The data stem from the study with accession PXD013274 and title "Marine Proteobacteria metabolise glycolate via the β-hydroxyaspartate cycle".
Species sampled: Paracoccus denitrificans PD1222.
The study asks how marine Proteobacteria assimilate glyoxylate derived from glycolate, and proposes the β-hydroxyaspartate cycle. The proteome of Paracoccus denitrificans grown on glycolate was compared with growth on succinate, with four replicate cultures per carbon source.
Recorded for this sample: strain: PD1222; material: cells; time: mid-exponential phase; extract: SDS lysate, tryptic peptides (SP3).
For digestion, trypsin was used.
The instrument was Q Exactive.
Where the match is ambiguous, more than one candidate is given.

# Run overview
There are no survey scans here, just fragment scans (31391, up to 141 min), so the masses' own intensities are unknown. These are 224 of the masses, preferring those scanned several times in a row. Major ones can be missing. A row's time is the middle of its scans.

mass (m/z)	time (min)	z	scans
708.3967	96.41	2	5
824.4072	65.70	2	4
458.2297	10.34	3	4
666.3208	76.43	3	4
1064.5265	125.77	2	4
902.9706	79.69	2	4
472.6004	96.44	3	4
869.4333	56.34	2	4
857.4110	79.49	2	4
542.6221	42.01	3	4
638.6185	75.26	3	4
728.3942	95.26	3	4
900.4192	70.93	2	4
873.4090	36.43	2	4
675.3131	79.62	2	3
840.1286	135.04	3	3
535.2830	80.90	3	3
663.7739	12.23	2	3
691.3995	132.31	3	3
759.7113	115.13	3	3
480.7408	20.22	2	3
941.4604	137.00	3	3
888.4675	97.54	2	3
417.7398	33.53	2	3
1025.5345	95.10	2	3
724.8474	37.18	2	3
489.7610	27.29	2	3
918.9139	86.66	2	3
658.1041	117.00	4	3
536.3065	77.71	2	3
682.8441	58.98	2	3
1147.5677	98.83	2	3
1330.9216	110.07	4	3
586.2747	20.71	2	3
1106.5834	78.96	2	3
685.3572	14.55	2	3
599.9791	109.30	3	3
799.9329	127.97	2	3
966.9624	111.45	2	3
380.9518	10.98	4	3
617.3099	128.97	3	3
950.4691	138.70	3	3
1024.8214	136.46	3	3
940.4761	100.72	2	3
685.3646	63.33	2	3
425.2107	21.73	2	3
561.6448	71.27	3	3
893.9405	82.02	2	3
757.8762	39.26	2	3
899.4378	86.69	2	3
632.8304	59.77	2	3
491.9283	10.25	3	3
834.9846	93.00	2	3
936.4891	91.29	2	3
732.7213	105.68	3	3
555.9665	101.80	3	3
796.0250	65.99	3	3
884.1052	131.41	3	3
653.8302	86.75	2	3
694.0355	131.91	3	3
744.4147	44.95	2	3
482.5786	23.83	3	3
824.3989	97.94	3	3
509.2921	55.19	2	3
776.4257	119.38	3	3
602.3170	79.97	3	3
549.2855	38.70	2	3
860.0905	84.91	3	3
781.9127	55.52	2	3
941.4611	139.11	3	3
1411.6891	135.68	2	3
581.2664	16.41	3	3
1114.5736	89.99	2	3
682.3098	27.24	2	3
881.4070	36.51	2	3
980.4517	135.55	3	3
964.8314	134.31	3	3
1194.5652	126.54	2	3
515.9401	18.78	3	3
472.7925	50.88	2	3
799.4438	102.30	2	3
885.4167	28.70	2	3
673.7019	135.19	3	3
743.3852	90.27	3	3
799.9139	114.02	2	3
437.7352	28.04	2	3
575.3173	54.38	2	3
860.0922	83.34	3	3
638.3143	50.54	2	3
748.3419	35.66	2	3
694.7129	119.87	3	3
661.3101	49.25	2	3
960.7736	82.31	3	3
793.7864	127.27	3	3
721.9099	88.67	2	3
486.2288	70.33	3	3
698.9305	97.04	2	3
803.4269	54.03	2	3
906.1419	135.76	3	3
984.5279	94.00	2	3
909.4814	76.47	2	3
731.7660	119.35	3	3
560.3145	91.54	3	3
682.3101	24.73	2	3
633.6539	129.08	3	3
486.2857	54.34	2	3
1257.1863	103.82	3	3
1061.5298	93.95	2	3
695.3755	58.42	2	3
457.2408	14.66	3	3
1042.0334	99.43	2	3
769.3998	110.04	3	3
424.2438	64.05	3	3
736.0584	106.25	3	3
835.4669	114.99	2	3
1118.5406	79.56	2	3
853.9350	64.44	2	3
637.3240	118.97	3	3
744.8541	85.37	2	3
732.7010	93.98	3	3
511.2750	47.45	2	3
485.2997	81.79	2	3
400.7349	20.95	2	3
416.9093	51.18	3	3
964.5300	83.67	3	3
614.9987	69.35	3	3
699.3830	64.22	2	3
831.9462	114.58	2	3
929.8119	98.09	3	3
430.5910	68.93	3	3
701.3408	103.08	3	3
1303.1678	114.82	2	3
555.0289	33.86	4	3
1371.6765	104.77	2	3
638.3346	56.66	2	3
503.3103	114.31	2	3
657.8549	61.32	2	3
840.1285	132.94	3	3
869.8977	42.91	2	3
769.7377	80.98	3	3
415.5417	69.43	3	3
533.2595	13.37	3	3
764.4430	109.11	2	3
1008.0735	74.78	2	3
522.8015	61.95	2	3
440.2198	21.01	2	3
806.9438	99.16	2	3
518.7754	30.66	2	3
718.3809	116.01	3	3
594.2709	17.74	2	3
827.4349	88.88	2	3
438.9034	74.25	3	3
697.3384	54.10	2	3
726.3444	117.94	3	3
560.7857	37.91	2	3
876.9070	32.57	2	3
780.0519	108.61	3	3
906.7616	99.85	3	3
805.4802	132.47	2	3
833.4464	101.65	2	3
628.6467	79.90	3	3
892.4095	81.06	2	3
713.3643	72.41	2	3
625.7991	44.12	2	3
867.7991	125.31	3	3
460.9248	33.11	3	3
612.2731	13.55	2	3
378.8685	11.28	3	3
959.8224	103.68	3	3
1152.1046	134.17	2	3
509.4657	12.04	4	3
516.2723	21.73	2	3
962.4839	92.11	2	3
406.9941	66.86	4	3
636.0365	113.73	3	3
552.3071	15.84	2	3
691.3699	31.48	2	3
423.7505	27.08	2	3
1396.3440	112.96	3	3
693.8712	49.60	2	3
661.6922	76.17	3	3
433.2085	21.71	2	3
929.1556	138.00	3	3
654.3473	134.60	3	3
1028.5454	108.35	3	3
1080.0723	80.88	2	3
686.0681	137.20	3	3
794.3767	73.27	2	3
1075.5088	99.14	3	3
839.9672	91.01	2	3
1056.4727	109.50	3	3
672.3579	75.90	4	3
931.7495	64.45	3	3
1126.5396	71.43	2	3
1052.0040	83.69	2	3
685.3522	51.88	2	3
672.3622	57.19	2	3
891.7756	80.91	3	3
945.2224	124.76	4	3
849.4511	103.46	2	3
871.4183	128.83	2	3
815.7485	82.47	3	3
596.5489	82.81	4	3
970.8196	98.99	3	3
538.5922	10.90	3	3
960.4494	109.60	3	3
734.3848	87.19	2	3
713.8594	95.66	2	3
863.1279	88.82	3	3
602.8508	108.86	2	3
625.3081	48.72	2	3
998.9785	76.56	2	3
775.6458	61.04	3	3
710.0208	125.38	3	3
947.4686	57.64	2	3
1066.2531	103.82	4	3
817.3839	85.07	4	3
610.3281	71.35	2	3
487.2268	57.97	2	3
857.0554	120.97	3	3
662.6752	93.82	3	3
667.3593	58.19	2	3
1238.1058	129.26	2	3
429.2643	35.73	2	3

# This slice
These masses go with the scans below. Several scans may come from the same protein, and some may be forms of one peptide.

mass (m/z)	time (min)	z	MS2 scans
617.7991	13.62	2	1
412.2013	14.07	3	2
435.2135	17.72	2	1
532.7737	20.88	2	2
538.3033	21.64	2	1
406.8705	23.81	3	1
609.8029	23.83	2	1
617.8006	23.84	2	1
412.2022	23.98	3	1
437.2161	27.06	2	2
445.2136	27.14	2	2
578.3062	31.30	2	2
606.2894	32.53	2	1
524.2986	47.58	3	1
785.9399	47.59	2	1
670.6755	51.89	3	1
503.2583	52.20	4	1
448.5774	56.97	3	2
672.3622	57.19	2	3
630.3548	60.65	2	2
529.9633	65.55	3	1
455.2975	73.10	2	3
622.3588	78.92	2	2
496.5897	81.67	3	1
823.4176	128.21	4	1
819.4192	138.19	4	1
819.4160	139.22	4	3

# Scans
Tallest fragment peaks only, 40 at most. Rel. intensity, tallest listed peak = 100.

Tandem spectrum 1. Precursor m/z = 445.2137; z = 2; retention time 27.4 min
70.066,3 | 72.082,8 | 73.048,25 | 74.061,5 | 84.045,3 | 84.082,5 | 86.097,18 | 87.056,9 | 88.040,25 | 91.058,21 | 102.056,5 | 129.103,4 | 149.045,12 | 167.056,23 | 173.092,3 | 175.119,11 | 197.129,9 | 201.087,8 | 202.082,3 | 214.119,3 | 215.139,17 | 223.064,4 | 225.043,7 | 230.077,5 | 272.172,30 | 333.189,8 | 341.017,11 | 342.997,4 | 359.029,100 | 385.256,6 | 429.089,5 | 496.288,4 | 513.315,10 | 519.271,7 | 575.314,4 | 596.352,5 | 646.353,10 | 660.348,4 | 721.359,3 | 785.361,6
Match: NDM(ox)QIPR (0.99)
Identified fragments: 70.066: imm. P, 84.045: imm. Q-NH3, 86.097: imm. L/I, 87.056: a1, 88.040: imm. D, 175.119: y1, 202.082: a2, 230.077: b2, 272.172: y2, 385.256: y3, 496.288: y4-NH3, 513.315: y4, 596.352: y5-CH4SO, 660.348: y5

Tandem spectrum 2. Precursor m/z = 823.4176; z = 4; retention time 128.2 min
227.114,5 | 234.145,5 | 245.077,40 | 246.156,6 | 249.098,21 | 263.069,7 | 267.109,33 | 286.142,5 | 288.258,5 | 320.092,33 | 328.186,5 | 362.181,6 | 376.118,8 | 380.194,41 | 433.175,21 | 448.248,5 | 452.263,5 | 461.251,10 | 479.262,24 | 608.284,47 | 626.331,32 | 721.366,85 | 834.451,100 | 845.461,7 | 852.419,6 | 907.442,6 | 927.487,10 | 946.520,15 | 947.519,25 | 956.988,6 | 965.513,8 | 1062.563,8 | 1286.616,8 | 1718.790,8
Match: EHIVFPEINFDKVDEVLGM(ox)DIIIC(cam)TTAR (0.90)
Identified fragments: 245.077: internal-DE, 246.156: y2, 249.098: b2-H2O, 263.069: internal-M(ox)D, 267.109: b2, 320.092: internal-GM(ox)D, 362.181: b3-H2O, 380.194: b3, 433.175: internal-LGM(ox)D, 448.248: y4, 461.251: b4-H2O, 479.262: b4, 608.284: y5, 626.331: b5, 721.366: y6, 834.451: y7, 852.419: b7, 965.513: b8, 1062.563: y9

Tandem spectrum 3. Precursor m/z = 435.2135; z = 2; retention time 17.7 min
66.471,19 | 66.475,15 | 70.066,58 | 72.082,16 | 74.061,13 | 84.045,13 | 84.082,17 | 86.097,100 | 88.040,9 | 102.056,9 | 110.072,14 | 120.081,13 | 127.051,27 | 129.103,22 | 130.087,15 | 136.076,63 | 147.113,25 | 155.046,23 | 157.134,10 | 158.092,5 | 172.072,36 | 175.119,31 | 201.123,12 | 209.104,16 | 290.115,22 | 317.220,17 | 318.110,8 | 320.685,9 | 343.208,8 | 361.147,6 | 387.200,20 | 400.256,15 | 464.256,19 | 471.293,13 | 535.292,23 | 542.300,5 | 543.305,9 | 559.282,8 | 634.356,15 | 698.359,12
Match: GNYAM(ox)GLK (0.99)
Identified fragments: 84.082: imm. K-NH3, 86.097: imm. L/I, 129.103: y1-H2O, 130.087: y1-NH3, 136.076: imm. Y, 147.113: y1, 155.046: b2-NH3, 172.072: b2, 317.220: y3, 318.110: b3-NH3, 400.256: y4-CH4SO, 464.256: y4, 471.293: y5-CH4SO, 535.292: y5, 634.356: y6-CH4SO, 698.359: y6

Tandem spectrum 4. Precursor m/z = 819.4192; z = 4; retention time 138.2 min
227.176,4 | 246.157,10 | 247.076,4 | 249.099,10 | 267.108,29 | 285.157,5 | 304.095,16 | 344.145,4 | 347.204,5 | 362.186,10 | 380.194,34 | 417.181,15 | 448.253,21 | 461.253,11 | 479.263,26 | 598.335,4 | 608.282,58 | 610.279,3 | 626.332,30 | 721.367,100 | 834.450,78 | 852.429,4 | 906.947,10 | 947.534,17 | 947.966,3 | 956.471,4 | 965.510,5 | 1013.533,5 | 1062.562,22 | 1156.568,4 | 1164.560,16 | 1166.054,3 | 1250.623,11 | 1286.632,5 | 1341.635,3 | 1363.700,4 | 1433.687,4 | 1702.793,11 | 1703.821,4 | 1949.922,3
Relative to scan 2, the neutral mass is about 15.99 Da lighter. Recurring here: that scan's b7, b8, y2, y4, y5, y6, y7 and y9.
Match: EHIVFPEINFDKVDEVLGMDIIIC(cam)TTAR (0.99)
Identified fragments: 227.176: internal-II, 246.157: y2, 247.076: internal-MD, 249.099: b2-H2O, 267.108: b2, 304.095: internal-GMD, 344.145: internal-VDE, 347.204: y3, 362.186: b3-H2O, 380.194: b3, 417.181: internal-LGMD, 448.253: y4, 461.253: b4-H2O, 479.263: b4, 598.335: a5, 608.282: y5, 626.332: b5, 721.367: y6, 834.450: y7, 852.429: b7, 906.947: b15++, 947.534: y8, 947.966: b16-NH3++, 956.471: b16++, 965.510: b8, 1062.562: y9, 1164.560: b20++, 1250.623: y11, 1341.635: b11, 1363.700: y12

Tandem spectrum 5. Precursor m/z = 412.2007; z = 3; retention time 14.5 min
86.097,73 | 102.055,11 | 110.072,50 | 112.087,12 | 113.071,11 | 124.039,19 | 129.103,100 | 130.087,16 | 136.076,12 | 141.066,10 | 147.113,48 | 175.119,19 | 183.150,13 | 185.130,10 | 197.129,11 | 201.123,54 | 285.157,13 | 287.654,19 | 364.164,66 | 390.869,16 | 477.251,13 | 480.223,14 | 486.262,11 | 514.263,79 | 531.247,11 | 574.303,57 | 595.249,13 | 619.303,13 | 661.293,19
Match: VREEM(ox)PLGC(cam)K (0.99)
Identified fragments: 86.097: imm. L/I, 102.055: imm. E, 112.087: imm. R-NH3, 129.103: y1-H2O, 130.087: y1-NH3, 147.113: y1, 287.654: y5++, 364.164: y3, 390.869: precursor-CH4SO+++, 477.251: y4, 514.263: b4, 574.303: y5, 661.293: b5

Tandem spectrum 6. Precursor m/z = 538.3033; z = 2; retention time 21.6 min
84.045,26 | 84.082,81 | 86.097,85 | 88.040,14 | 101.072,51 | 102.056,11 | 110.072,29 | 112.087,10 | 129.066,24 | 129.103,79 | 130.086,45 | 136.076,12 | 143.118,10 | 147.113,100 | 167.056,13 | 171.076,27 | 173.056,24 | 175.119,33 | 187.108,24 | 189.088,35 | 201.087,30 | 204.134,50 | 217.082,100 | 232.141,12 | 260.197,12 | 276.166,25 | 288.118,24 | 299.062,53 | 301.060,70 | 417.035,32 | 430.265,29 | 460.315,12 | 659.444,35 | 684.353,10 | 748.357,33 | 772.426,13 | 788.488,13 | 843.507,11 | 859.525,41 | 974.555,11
Match: TDAEAKSLLK (0.99)
Identified fragments: 84.045: imm. E-H2O, 84.082: imm. K-NH3, 86.097: imm. L/I, 88.040: imm. D, 102.056: imm. E, 129.103: y1-H2O, 130.086: y1-NH3, 147.113: y1, 189.088: a2, 201.087: internal-AE, 217.082: b2, 260.197: y2, 288.118: b3, 430.265: y8++, 460.315: y4, 659.444: y6, 788.488: y7, 859.525: y8, 974.555: y9

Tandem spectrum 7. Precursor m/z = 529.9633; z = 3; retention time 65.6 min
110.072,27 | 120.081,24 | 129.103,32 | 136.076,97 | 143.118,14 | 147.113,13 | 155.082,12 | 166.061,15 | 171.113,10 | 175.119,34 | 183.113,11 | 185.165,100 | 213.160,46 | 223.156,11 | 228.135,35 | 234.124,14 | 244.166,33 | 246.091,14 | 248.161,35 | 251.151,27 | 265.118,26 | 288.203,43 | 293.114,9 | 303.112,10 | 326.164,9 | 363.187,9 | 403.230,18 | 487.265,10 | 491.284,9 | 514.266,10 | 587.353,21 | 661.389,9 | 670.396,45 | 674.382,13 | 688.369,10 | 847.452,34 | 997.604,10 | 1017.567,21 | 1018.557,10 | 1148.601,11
Match: IVLNMGIGEAVKDTK (0.99)
Identified fragments: 129.103: y1-H2O, 147.113: y1, 185.165: a2, 213.160: b2, 228.135: internal-GIG, 248.161: y2, 303.112: internal-NMG, 363.187: y3, 491.284: y4, 661.389: y6, 688.369: y13++, 847.452: y8, 1017.567: y10, 1148.601: y11

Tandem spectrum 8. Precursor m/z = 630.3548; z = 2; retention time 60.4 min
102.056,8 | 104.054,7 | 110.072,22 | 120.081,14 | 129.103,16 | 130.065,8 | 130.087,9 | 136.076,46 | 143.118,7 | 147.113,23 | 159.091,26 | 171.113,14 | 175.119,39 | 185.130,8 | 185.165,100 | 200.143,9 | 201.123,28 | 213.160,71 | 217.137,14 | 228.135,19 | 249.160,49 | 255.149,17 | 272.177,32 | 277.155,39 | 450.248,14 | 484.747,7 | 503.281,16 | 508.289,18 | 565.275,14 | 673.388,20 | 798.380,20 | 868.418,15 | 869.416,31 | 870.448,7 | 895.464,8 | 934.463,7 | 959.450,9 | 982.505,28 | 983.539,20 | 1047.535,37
Match: IVLNM(ox)GIGEAVK (0.90)
Identified fragments: 102.056: imm. E, 104.054: imm. M, 129.103: y1-H2O, 130.087: y1-NH3, 147.113: y1, 185.165: a2, 213.160: b2, 228.135: internal-GIG, 503.281: y5, 673.388: y7, 934.463: y9, 1047.535: y10

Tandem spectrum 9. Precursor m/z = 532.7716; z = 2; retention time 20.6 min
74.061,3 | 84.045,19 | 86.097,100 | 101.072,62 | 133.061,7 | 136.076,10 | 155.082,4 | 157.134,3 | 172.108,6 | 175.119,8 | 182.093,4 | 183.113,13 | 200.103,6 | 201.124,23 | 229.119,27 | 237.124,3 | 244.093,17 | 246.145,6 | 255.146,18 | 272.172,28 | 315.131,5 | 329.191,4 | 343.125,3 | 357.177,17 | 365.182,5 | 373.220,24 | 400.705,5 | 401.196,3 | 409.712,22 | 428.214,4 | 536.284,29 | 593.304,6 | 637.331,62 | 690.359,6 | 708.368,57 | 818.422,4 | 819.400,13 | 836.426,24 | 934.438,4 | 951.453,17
Match: LDQATYTPR (0.99)
Identified fragments: 74.061: imm. T, 84.045: imm. Q-NH3, 86.097: imm. L/I, 101.072: imm. Q, 136.076: imm. Y, 172.108: internal-QA-CO, 175.119: y1, 200.103: internal-QA, 201.124: a2, 229.119: b2, 244.093: internal-DQ, 255.146: y2-NH3, 272.172: y2, 315.131: internal-DQA, 357.177: b3, 373.220: y3, 409.712: y7-H2O++, 428.214: b4, 536.284: y4, 637.331: y5, 690.359: y6-H2O, 708.368: y6, 818.422: y7-H2O, 819.400: y7-NH3, 836.426: y7, 951.453: y8

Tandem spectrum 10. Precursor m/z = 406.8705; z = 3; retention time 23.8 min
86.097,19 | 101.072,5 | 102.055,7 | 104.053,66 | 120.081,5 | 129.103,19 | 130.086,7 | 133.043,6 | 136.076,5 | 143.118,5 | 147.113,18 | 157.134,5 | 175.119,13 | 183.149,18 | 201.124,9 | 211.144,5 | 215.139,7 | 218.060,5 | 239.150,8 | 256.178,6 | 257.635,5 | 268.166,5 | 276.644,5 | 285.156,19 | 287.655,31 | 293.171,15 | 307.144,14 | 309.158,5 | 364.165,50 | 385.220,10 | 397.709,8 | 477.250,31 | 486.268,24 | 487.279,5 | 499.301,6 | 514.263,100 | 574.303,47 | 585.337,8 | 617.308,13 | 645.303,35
Relative to scan 5, this peptide measures about 15.99 Da lighter. Recurring here: scan 5's b4, y1, y3, y4, y5 and y5++. Shifted by that mass: scan 5's b5 to 645.303.
Match: VREEMPLGC(cam)K (0.99)
Identified fragments: 86.097: imm. L/I, 102.055: imm. E, 104.053: imm. M, 120.081: b2-NH3++, 129.103: y1-H2O, 130.086: y1-NH3, 133.043: imm. C(cam), 147.113: y1, 183.149: internal-PL-CO, 211.144: internal-PL, 218.060: internal-GC(cam), 239.150: b2-NH3, 256.178: b2, 257.635: b4++, 268.166: internal-PLG, 287.655: y5++, 307.144: y2, 364.165: y3, 385.220: b3, 477.250: y4, 486.268: a4, 514.263: b4, 574.303: y5, 617.308: a5, 645.303: b5

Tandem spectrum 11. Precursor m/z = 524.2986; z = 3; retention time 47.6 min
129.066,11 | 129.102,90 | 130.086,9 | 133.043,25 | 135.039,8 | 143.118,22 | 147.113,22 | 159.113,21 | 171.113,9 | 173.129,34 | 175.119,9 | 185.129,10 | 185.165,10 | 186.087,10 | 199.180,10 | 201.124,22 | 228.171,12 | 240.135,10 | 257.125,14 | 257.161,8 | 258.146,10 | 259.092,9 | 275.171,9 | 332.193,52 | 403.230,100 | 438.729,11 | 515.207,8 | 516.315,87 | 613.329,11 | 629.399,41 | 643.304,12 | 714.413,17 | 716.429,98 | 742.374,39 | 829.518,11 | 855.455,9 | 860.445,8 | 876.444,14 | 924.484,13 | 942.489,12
Match: VKQGAEELSLIAGQK (0.99)
Identified fragments: 129.066: internal-GA, 129.102: y1-H2O, 130.086: y1-NH3, 147.113: y1, 173.129: internal-LS-CO, 185.129: internal-IA, 186.087: internal-QG, 201.124: internal-LS, 228.171: b2, 257.125: internal-QGA, 257.161: y2-H2O, 258.146: y2-NH3, 259.092: internal-EE, 275.171: y2, 332.193: y3, 403.230: y4, 516.315: y5, 613.329: b6, 629.399: y6, 716.429: y7, 742.374: b7, 829.518: y8, 855.455: b8, 924.484: b9-H2O, 942.489: b9

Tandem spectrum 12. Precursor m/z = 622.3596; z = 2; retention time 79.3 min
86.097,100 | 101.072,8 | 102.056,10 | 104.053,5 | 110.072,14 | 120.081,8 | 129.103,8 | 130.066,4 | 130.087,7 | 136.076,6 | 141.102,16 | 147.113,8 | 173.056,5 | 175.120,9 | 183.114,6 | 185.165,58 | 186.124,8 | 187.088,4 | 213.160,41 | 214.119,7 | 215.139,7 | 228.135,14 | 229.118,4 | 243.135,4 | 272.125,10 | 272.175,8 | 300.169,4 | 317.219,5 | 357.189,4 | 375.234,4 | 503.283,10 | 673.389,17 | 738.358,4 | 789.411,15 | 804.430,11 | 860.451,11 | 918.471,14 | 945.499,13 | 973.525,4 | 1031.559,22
Against scan 8, the neutral mass is about 15.99 Da lighter. The peaks in common include that scan's b2, y1, y5 and y7. Moved by the same mass: that scan's y9 to 918.471, y10 to 1031.559.
Match: IVLNMGIGEAVK (0.99)
Identified fragments: 86.097: imm. L/I, 102.056: imm. E, 104.053: imm. M, 129.103: y1-H2O, 130.087: y1-NH3, 147.113: y1, 185.165: a2, 213.160: b2, 228.135: internal-LN, 317.219: y3, 503.283: y5, 673.389: y7, 804.430: y8, 918.471: y9, 1031.559: y10
Apparently also in the isolation window: GDVIAEVADLSR [z=2] - 173.056: b2, 175.120: y1, 272.125: b3, 375.234: y3, 789.411: y7, 860.451: y8

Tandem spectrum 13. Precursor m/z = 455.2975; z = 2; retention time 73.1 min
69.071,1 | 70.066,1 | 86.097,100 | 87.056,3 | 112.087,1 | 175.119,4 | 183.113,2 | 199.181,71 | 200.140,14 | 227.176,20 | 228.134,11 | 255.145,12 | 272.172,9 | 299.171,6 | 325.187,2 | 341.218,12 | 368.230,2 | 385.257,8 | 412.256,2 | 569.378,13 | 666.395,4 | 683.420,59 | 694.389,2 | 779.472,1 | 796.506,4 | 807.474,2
Match: LINIALPR (0.99)
Identified fragments: 70.066: imm. P, 86.097: imm. L/I, 87.056: imm. N, 112.087: imm. R-NH3, 175.119: y1, 199.181: a2, 200.140: internal-IN-CO, 227.176: b2, 228.134: internal-IN, 255.145: y2-NH3, 272.172: y2, 299.171: internal-NIA, 341.218: b3, 368.230: y3-NH3, 385.257: y3, 412.256: internal-INIA, 569.378: y5, 666.395: y6-NH3, 683.420: y6, 779.472: y7-NH3, 796.506: y7

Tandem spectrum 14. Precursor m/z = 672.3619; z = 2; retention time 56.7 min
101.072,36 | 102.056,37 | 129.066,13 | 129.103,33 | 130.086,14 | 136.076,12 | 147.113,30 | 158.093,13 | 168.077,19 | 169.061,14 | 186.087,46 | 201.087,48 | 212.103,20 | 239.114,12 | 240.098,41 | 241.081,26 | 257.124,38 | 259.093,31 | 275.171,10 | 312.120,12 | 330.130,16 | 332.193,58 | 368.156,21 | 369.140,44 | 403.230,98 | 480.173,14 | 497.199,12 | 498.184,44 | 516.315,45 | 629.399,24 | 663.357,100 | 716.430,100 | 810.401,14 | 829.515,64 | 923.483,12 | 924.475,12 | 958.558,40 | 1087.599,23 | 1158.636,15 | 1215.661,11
Compared with scan 11, this peptide measures about 227.16 Da lighter. Recurring here: scan 11's y1, y2, y3, y4, y5, y6, y7 and y8.
Match: QGAEELSLIAGQK (0.99)
Identified fragments: 101.072: a1, 102.056: imm. E, 129.066: internal-GA, 129.103: y1-H2O, 130.086: y1-NH3, 147.113: y1, 158.093: a2, 168.077: b2-H2O, 169.061: b2-NH3, 186.087: b2, 201.087: internal-AE, 239.114: b3-H2O, 240.098: b3-NH3, 241.081: internal-EE-H2O, 257.124: b3, 259.093: internal-EE, 275.171: y2, 312.120: internal-AEE-H2O, 330.130: internal-AEE, 332.193: y3, 368.156: b4-H2O, 369.140: b4-NH3, 403.230: y4, 497.199: b5-H2O, 498.184: b5-NH3, 516.315: y5, 629.399: y6, 663.357: precursor-H2O++, 716.430: y7, 810.401: b8-H2O, 829.515: y8, 923.483: b9-H2O, 924.475: b9-NH3, 958.558: y9, 1087.599: y10, 1158.636: y11, 1215.661: y12

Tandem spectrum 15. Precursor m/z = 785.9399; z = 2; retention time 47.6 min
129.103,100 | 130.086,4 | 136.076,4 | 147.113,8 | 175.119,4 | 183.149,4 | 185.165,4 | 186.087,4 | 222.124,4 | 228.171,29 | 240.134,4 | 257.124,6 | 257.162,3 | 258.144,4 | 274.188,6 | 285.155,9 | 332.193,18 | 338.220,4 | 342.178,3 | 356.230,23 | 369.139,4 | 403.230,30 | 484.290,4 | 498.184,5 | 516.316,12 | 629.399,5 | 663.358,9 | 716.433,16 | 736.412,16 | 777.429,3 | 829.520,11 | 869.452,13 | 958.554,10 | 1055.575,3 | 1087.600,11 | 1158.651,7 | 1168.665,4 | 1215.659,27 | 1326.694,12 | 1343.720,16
Same neutral mass as scan 11, at another charge and at about the same time. Shared peaks include scan 11's b2, y1, y3, y4, y5, y6, y7 and y8.
Match: VKQGAEELSLIAGQK (0.90)
Identified fragments: 129.103: y1-H2O, 130.086: y1-NH3, 147.113: y1, 186.087: internal-QG, 228.171: b2, 257.124: internal-QGA, 257.162: y2-H2O, 258.144: y2-NH3, 332.193: y3, 338.220: b3-H2O, 356.230: b3, 403.230: y4, 484.290: b5, 516.316: y5, 629.399: y6, 663.358: y13-H2O++, 716.433: y7, 736.412: y14++, 777.429: precursor-NH3++, 829.520: y8, 958.554: y9, 1055.575: b10, 1087.600: y10, 1168.665: b11, 1215.659: y12, 1326.694: y13-NH3, 1343.720: y13

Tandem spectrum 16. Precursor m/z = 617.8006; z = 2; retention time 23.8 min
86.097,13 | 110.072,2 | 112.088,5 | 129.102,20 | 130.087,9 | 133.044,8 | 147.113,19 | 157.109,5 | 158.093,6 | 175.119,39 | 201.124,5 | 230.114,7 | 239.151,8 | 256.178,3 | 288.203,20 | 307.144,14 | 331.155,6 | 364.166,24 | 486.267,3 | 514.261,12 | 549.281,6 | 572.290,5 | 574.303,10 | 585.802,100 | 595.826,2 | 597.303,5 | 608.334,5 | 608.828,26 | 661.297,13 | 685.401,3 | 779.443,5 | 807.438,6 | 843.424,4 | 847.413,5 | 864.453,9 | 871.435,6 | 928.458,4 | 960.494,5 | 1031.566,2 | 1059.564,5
Same neutral mass as scan 5, at another charge, but 9 min later. The peaks in common include scan 5's b4, b5, y1, y3 and y5.
Match: VREEM(ox)PLGC(cam)K (0.99)
Identified fragments: 86.097: imm. L/I, 112.088: imm. R-NH3, 129.102: y1-H2O, 130.087: y1-NH3, 133.044: imm. C(cam), 147.113: y1, 239.151: b2-NH3, 256.178: b2, 307.144: y2, 331.155: b5++, 364.166: y3, 486.267: a4, 514.261: b4, 574.303: y5, 585.802: precursor-CH4SO++, 597.303: b5-CH4SO, 661.297: b5, 807.438: b7-CH4SO, 864.453: b8-CH4SO, 871.435: b7, 928.458: b8

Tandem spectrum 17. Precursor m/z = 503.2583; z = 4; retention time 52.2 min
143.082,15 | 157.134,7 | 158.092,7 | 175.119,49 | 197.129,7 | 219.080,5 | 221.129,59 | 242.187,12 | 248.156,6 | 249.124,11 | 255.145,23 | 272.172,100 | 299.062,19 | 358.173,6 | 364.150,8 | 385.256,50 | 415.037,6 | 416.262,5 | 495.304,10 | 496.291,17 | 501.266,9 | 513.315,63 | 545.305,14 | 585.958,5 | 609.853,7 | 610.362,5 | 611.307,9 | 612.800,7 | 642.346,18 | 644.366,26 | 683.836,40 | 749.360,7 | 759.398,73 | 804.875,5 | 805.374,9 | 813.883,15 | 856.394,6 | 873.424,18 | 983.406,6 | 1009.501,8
Compared with scan 1, this peptide measures about 1120.59 Da heavier. Recurring here: scan 1's y1, y2, y3 and y4.
Match: AALKEEFGYKNDMQIPR (0.99)
Identified fragments: 143.082: b2, 158.092: y1-NH3, 175.119: y1, 242.187: internal-LK, 255.145: y2-NH3, 272.172: y2, 358.173: internal-KND, 385.256: y3, 495.304: y4-H2O, 496.291: y4-NH3, 501.266: y8++, 513.315: y4, 611.307: y10++, 642.346: b6, 683.836: b12++, 749.360: b13++, 804.875: b14-NH3++, 805.374: y13-NH3++, 813.883: y13++, 856.394: y7-NH3, 873.424: y7, 1009.501: b9

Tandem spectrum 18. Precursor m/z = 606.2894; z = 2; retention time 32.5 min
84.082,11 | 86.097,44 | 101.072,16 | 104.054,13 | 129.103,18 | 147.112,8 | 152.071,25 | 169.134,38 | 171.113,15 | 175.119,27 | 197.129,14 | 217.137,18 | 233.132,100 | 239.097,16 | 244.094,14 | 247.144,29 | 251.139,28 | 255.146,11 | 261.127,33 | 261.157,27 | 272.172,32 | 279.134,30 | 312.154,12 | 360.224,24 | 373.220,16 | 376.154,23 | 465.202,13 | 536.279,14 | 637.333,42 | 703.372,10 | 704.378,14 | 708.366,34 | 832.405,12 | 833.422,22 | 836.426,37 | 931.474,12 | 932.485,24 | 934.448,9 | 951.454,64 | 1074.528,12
Against scan 9, the neutral mass is about 147.04 Da heavier. The peaks in common include that scan's y1, y2, y3, y4, y5, y6, y7 and y8. Shifted by that mass: that scan's b2 to 376.154 (b3 here).
Match: M(ox)LDQATYTPR (0.99)
Identified fragments: 86.097: imm. L/I, 101.072: imm. Q, 104.054: imm. M, 175.119: y1, 197.129: b2-CH4SO, 233.132: a2, 244.094: internal-DQ, 255.146: y2-NH3, 261.127: b2, 272.172: y2, 312.154: b3-CH4SO, 373.220: y3, 376.154: b3, 536.279: y4, 637.333: y5, 708.366: y6, 836.426: y7, 951.454: y8

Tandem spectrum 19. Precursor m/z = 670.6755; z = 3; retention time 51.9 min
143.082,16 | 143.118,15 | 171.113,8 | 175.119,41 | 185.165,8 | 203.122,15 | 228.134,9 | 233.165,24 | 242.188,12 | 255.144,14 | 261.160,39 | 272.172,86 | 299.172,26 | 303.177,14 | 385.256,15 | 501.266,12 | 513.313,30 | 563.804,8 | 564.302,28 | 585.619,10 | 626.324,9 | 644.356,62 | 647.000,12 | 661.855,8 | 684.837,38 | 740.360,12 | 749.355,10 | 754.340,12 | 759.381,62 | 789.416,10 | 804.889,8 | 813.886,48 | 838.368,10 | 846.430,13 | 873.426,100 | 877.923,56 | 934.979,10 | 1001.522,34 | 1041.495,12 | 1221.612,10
The same neutral mass as scan 17, at another charge and at about the same time. Shared peaks include that scan's b2, b13++, y1, y2, y3, y7, y8++ and y13++.
Match: AALKEEFGYKNDMQIPR (0.99)
Identified fragments: 143.082: b2, 175.119: y1, 242.188: internal-LK, 255.144: y2-NH3, 272.172: y2, 385.256: y3, 501.266: y8++, 585.619: y14+++, 626.324: b11++, 644.356: y5, 647.000: y16+++, 684.837: y11++, 740.360: b13-H2O++, 749.355: b13++, 759.381: y6, 789.416: b7, 813.886: y13++, 846.430: b8, 873.426: y7, 877.923: y14++, 1001.522: y8, 1221.612: y10

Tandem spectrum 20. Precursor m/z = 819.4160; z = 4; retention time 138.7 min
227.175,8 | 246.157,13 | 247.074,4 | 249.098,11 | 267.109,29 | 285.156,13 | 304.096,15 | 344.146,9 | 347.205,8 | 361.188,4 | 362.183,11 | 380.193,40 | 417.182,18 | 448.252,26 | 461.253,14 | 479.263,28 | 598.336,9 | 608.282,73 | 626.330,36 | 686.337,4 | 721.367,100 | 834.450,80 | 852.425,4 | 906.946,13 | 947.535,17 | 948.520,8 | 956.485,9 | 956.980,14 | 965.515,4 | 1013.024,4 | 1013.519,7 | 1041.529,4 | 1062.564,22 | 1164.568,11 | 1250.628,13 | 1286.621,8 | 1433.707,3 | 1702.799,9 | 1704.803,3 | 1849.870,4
Same precursor as scan 4. The peaks in common include that scan's y3, y4, y5, y6, y7, y8, y9 and y11.
Match: EHIVFPEINFDKVDEVLGMDIIIC(cam)TTAR (0.99)
Identified fragments: 227.175: internal-II, 246.157: y2, 247.074: internal-MD, 249.098: b2-H2O, 267.109: b2, 304.096: internal-GMD, 344.146: internal-VDE, 347.205: y3, 361.188: y6++, 362.183: b3-H2O, 380.193: b3, 417.182: internal-LGMD, 448.252: y4, 461.253: b4-H2O, 479.263: b4, 598.336: a5, 608.282: y5, 626.330: b5, 721.367: y6, 834.450: y7, 852.425: b7, 906.946: b15++, 947.535: y8, 956.485: b16++, 956.980: b16++ isotope, 965.515: b8, 1013.024: b17++, 1013.519: b17++ isotope, 1041.529: b18++, 1062.564: y9, 1164.568: b20++, 1250.628: y11

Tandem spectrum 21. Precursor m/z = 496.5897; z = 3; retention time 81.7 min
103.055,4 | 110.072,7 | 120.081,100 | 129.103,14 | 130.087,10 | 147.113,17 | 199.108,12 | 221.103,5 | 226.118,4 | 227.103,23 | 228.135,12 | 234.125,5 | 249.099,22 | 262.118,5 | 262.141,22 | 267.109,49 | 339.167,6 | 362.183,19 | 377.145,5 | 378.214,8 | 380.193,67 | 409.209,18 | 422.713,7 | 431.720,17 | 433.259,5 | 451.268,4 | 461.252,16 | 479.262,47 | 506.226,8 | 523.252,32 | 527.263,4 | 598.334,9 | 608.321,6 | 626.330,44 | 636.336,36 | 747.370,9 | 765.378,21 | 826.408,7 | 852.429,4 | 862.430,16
Compared with scan 20, this peptide measures about 1786.89 Da lighter. Recurring here: scan 20's b2, b3, b4, b5 and b7.
Match: EHIVFPEINFDK (0.99)
Identified fragments: 110.072: imm. H, 120.081: imm. F, 129.103: y1-H2O, 130.087: y1-NH3, 147.113: y1, 199.108: internal-PE-CO, 227.103: internal-PE, 228.135: internal-IN, 234.125: internal-NF-CO, 249.099: b2-H2O, 262.118: internal-NF, 262.141: y2, 267.109: b2, 362.183: b3-H2O, 377.145: internal-NFD, 380.193: b3, 409.209: y3, 422.713: y7-H2O++, 431.720: y7++, 451.268: a4, 461.252: b4-H2O, 479.262: b4, 506.226: y4-NH3, 523.252: y4, 598.334: a5, 608.321: b5-H2O, 626.330: b5, 636.336: y5, 747.370: y6-H2O, 765.378: y6, 852.429: b7, 862.430: y7

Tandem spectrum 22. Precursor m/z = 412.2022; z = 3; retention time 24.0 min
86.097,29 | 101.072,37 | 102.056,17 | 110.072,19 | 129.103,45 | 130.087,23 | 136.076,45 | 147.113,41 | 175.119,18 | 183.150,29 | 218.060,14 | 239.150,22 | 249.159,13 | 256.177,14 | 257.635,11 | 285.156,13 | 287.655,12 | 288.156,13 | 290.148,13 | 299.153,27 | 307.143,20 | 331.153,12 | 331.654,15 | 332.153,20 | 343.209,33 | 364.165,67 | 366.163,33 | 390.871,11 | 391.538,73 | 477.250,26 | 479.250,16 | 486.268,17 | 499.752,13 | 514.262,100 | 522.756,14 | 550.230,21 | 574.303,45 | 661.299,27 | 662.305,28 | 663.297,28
Same neutral mass as scan 16, at another charge and at about the same time. Recurring here: scan 16's b2, b4, b5, b5++, y1, y2, y3 and y5.
Match: VREEM(ox)PLGC(cam)K (0.99)
Identified fragments: 86.097: imm. L/I, 102.056: imm. E, 129.103: y1-H2O, 130.087: y1-NH3, 147.113: y1, 218.060: internal-GC(cam), 239.150: b2-NH3, 256.177: b2, 257.635: b4++, 287.655: y5++, 307.143: y2, 331.153: b5++, 364.165: y3, 390.871: precursor-CH4SO+++, 477.250: y4, 486.268: a4, 514.262: b4, 574.303: y5, 661.299: b5

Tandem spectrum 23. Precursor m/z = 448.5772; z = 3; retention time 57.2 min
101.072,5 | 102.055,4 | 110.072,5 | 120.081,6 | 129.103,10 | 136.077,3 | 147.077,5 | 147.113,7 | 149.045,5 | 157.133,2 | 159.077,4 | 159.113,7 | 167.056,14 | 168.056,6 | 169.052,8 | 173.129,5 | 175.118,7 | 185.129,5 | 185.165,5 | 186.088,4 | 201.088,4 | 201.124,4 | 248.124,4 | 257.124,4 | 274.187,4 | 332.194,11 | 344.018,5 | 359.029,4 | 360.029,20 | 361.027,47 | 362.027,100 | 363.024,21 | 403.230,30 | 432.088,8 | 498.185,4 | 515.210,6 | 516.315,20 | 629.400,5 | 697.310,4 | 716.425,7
Same neutral mass as scan 14, in a different charge state. Recurring here: that scan's b2, b3, y1, y3, y4, y5, y6 and y7.
Match: QGAEELSLIAGQK (0.99)
Identified fragments: 101.072: a1, 102.055: imm. E, 129.103: y1-H2O, 147.113: y1, 186.088: b2, 257.124: b3, 332.194: y3, 403.230: y4, 498.185: b5-NH3, 515.210: b5, 516.315: y5, 629.400: y6, 697.310: b7-H2O, 716.425: y7

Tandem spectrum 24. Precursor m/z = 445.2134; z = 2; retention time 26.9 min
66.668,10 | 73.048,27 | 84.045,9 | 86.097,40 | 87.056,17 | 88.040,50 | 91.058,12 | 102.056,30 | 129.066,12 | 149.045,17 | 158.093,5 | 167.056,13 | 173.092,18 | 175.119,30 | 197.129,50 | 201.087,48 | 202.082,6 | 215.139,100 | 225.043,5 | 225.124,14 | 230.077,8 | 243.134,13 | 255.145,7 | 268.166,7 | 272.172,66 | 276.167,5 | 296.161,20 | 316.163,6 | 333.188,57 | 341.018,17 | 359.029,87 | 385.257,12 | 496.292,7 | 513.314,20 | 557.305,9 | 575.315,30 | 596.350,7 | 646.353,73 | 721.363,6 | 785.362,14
The same precursor as scan 1. Recurring here: that scan's b2, y1, y2, y3 and y4.
Match: NDM(ox)QIPR (0.99)
Identified fragments: 84.045: imm. Q-NH3, 86.097: imm. L/I, 87.056: a1, 88.040: imm. D, 158.093: y1-NH3, 175.119: y1, 202.082: a2, 230.077: b2, 255.145: y2-NH3, 272.172: y2, 385.257: y3, 496.292: y4-NH3, 513.314: y4, 596.350: y5-CH4SO

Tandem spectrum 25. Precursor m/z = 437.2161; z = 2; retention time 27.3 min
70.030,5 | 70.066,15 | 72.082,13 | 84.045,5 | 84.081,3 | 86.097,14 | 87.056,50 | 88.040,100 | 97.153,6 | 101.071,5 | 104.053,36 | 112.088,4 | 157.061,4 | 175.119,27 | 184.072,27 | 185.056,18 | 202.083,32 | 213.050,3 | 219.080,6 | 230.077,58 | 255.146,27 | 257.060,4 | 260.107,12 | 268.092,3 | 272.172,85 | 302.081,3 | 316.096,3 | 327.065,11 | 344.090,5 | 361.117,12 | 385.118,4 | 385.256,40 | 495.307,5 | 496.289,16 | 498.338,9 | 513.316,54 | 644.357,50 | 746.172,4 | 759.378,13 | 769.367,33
Compared with scan 24, the neutral mass is about 15.99 Da lighter. The peaks in common include scan 24's b2, y1, y2, y3 and y4.
Match: NDMQIPR (0.99)
Identified fragments: 70.066: imm. P, 84.045: imm. Q-NH3, 86.097: imm. L/I, 87.056: a1, 88.040: imm. D, 101.071: imm. Q, 104.053: imm. M, 112.088: imm. R-NH3, 175.119: y1, 202.083: a2, 213.050: b2-NH3, 230.077: b2, 255.146: y2-NH3, 260.107: internal-MQ, 272.172: y2, 344.090: b3-NH3, 361.117: b3, 385.256: y3, 495.307: y4-H2O, 496.289: y4-NH3, 513.316: y4, 644.357: y5, 759.378: y6

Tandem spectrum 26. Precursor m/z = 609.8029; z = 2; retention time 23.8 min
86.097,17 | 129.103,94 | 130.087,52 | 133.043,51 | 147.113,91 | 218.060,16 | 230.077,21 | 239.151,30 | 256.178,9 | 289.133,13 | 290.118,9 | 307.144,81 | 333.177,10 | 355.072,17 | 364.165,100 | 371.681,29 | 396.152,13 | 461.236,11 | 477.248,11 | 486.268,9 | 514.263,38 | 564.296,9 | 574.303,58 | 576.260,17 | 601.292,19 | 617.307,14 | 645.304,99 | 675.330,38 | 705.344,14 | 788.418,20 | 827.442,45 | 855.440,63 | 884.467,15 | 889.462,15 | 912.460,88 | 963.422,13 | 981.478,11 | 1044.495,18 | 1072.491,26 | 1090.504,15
Same neutral mass as scan 10, at another charge and at about the same time. Shared peaks include that scan's b2, b4, b5, y1, y2, y3, y4 and y5.
Match: VREEMPLGC(cam)K (0.99)
Identified fragments: 86.097: imm. L/I, 129.103: y1-H2O, 130.087: y1-NH3, 133.043: imm. C(cam), 147.113: y1, 218.060: internal-GC(cam), 239.151: b2-NH3, 256.178: b2, 289.133: y2-H2O, 290.118: y2-NH3, 307.144: y2, 364.165: y3, 371.681: b6++, 477.248: y4, 486.268: a4, 514.263: b4, 574.303: y5, 601.292: precursor-NH3++, 617.307: a5, 645.304: b5, 705.344: y6, 827.442: a7, 855.440: b7, 884.467: a8, 912.460: b8, 963.422: y8, 1044.495: a9, 1072.491: b9
Apparently also in the isolation window: DNTTIVDGAGEK [z=2] - 230.077: b2, 333.177: y3, 461.236: y5, 576.260: y6, 675.330: y7, 788.418: y8, 889.462: y9

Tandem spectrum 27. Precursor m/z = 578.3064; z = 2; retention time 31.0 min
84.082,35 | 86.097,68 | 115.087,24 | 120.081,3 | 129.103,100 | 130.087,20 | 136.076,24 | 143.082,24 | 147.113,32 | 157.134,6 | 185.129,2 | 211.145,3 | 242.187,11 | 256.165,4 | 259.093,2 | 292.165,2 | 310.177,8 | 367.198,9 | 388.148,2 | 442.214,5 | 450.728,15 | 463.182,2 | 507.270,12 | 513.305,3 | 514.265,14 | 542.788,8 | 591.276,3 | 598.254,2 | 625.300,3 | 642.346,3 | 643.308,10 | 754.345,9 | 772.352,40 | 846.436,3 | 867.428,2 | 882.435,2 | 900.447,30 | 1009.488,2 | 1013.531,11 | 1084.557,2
Relative to scan 19, this peptide measures about 854.41 Da lighter. The peaks in common include scan 19's b2 and b8. Shifted by that mass, divided by the ion's charge: scan 19's y8 to 147.113 (y1 here), y10 to 367.198 (y3 here), y14++ to 450.728 (y7++ here).
Match: AALKEEFGYK (0.99)
Identified fragments: 84.082: imm. K-NH3, 86.097: imm. L/I, 115.087: a2, 120.081: imm. F, 129.103: y1-H2O, 130.087: y1-NH3, 136.076: imm. Y, 143.082: b2, 147.113: y1, 157.134: internal-AL-CO, 185.129: internal-AL, 242.187: internal-LK, 256.165: b3, 259.093: internal-EE, 292.165: y2-H2O, 310.177: y2, 367.198: y3, 442.214: y7-NH3++, 450.728: y7++, 463.182: internal-EEFG, 507.270: y8++, 513.305: b5, 514.265: y4, 542.788: y9++, 625.300: y5-H2O, 642.346: b6, 643.308: y5, 754.345: y6-H2O, 772.352: y6, 846.436: b8, 882.435: y7-H2O, 900.447: y7, 1013.531: y8

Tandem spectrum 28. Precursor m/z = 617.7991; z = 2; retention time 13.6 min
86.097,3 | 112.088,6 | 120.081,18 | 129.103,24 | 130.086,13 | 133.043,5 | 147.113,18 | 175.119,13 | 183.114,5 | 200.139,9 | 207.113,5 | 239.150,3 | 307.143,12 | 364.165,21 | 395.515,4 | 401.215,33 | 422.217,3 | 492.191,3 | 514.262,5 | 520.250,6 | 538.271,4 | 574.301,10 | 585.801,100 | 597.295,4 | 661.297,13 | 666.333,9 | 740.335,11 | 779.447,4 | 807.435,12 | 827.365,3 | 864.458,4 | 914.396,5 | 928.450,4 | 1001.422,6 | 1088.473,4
Same neutral mass as scan 22, in a different charge state, but 10 min earlier. Shared peaks include that scan's b4, b5, y1, y2, y3 and y5.
Match: VREEM(ox)PLGC(cam)K (0.99)
Identified fragments: 86.097: imm. L/I, 112.088: imm. R-NH3, 129.103: y1-H2O, 130.086: y1-NH3, 133.043: imm. C(cam), 147.113: y1, 239.150: b2-NH3, 307.143: y2, 364.165: y3, 514.262: b4, 574.301: y5, 585.801: precursor-CH4SO++, 597.295: b5-CH4SO, 661.297: b5, 740.335: b6-H2O, 807.435: b7-CH4SO, 864.458: b8-CH4SO, 928.450: b8
Apparently also in the isolation window: FSSSSGYGGGSSR [z=2] - 175.119: y1, 520.250: y6, 827.365: y9, 914.396: y10, 1001.422: y11

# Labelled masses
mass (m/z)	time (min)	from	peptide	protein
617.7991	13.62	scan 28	VREEM(ox)PLGC(cam)K	rplE
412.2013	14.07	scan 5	VREEM(ox)PLGC(cam)K	rplE
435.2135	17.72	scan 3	GNYAM(ox)GLK	rplE
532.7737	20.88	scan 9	LDQATYTPR	rplE
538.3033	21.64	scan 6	TDAEAKSLLK	rplE
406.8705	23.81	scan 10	VREEMPLGC(cam)K	rplE
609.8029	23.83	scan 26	VREEMPLGC(cam)K	rplE
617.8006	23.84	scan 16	VREEM(ox)PLGC(cam)K	rplE
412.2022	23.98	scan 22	VREEM(ox)PLGC(cam)K	rplE
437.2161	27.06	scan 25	NDMQIPR	rplE
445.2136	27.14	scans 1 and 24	NDM(ox)QIPR	rplE
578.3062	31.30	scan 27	AALKEEFGYK	rplE
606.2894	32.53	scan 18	M(ox)LDQATYTPR	rplE
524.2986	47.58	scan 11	VKQGAEELSLIAGQK	rplE
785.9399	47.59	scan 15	VKQGAEELSLIAGQK	rplE
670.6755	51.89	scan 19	AALKEEFGYKNDMQIPR	rplE
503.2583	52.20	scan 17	AALKEEFGYKNDMQIPR	rplE
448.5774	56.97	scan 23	QGAEELSLIAGQK	rplE
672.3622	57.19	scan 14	QGAEELSLIAGQK	rplE
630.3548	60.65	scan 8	IVLNM(ox)GIGEAVK	rplE
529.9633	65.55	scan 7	IVLNMGIGEAVKDTK	rplE
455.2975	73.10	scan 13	LINIALPR	rplE
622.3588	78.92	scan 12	IVLNMGIGEAVK	rplE
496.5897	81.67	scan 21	EHIVFPEINFDK	rplE
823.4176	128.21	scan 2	EHIVFPEINFDKVDEVLGM(ox)DIIIC(cam)TTAR	rplE
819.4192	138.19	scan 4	EHIVFPEINFDKVDEVLGMDIIIC(cam)TTAR	rplE
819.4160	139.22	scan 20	EHIVFPEINFDKVDEVLGMDIIIC(cam)TTAR	rplE

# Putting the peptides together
- Scans 1, 2, 3, 4, 5, 6, 7, 8, 9, 10, 11, 12, 13, 14, 15, 16, 17, 18, 19, 20, 21, 22, 23, 24, 25, 26, 27 and 28: 15 peptides of Large ribosomal subunit protein uL5 (rplE, A1B039). These scans cover residues 1-10, 21-37, 41-55, 57-71, 86-95, 110-117 and 133-178 of its 186 residues.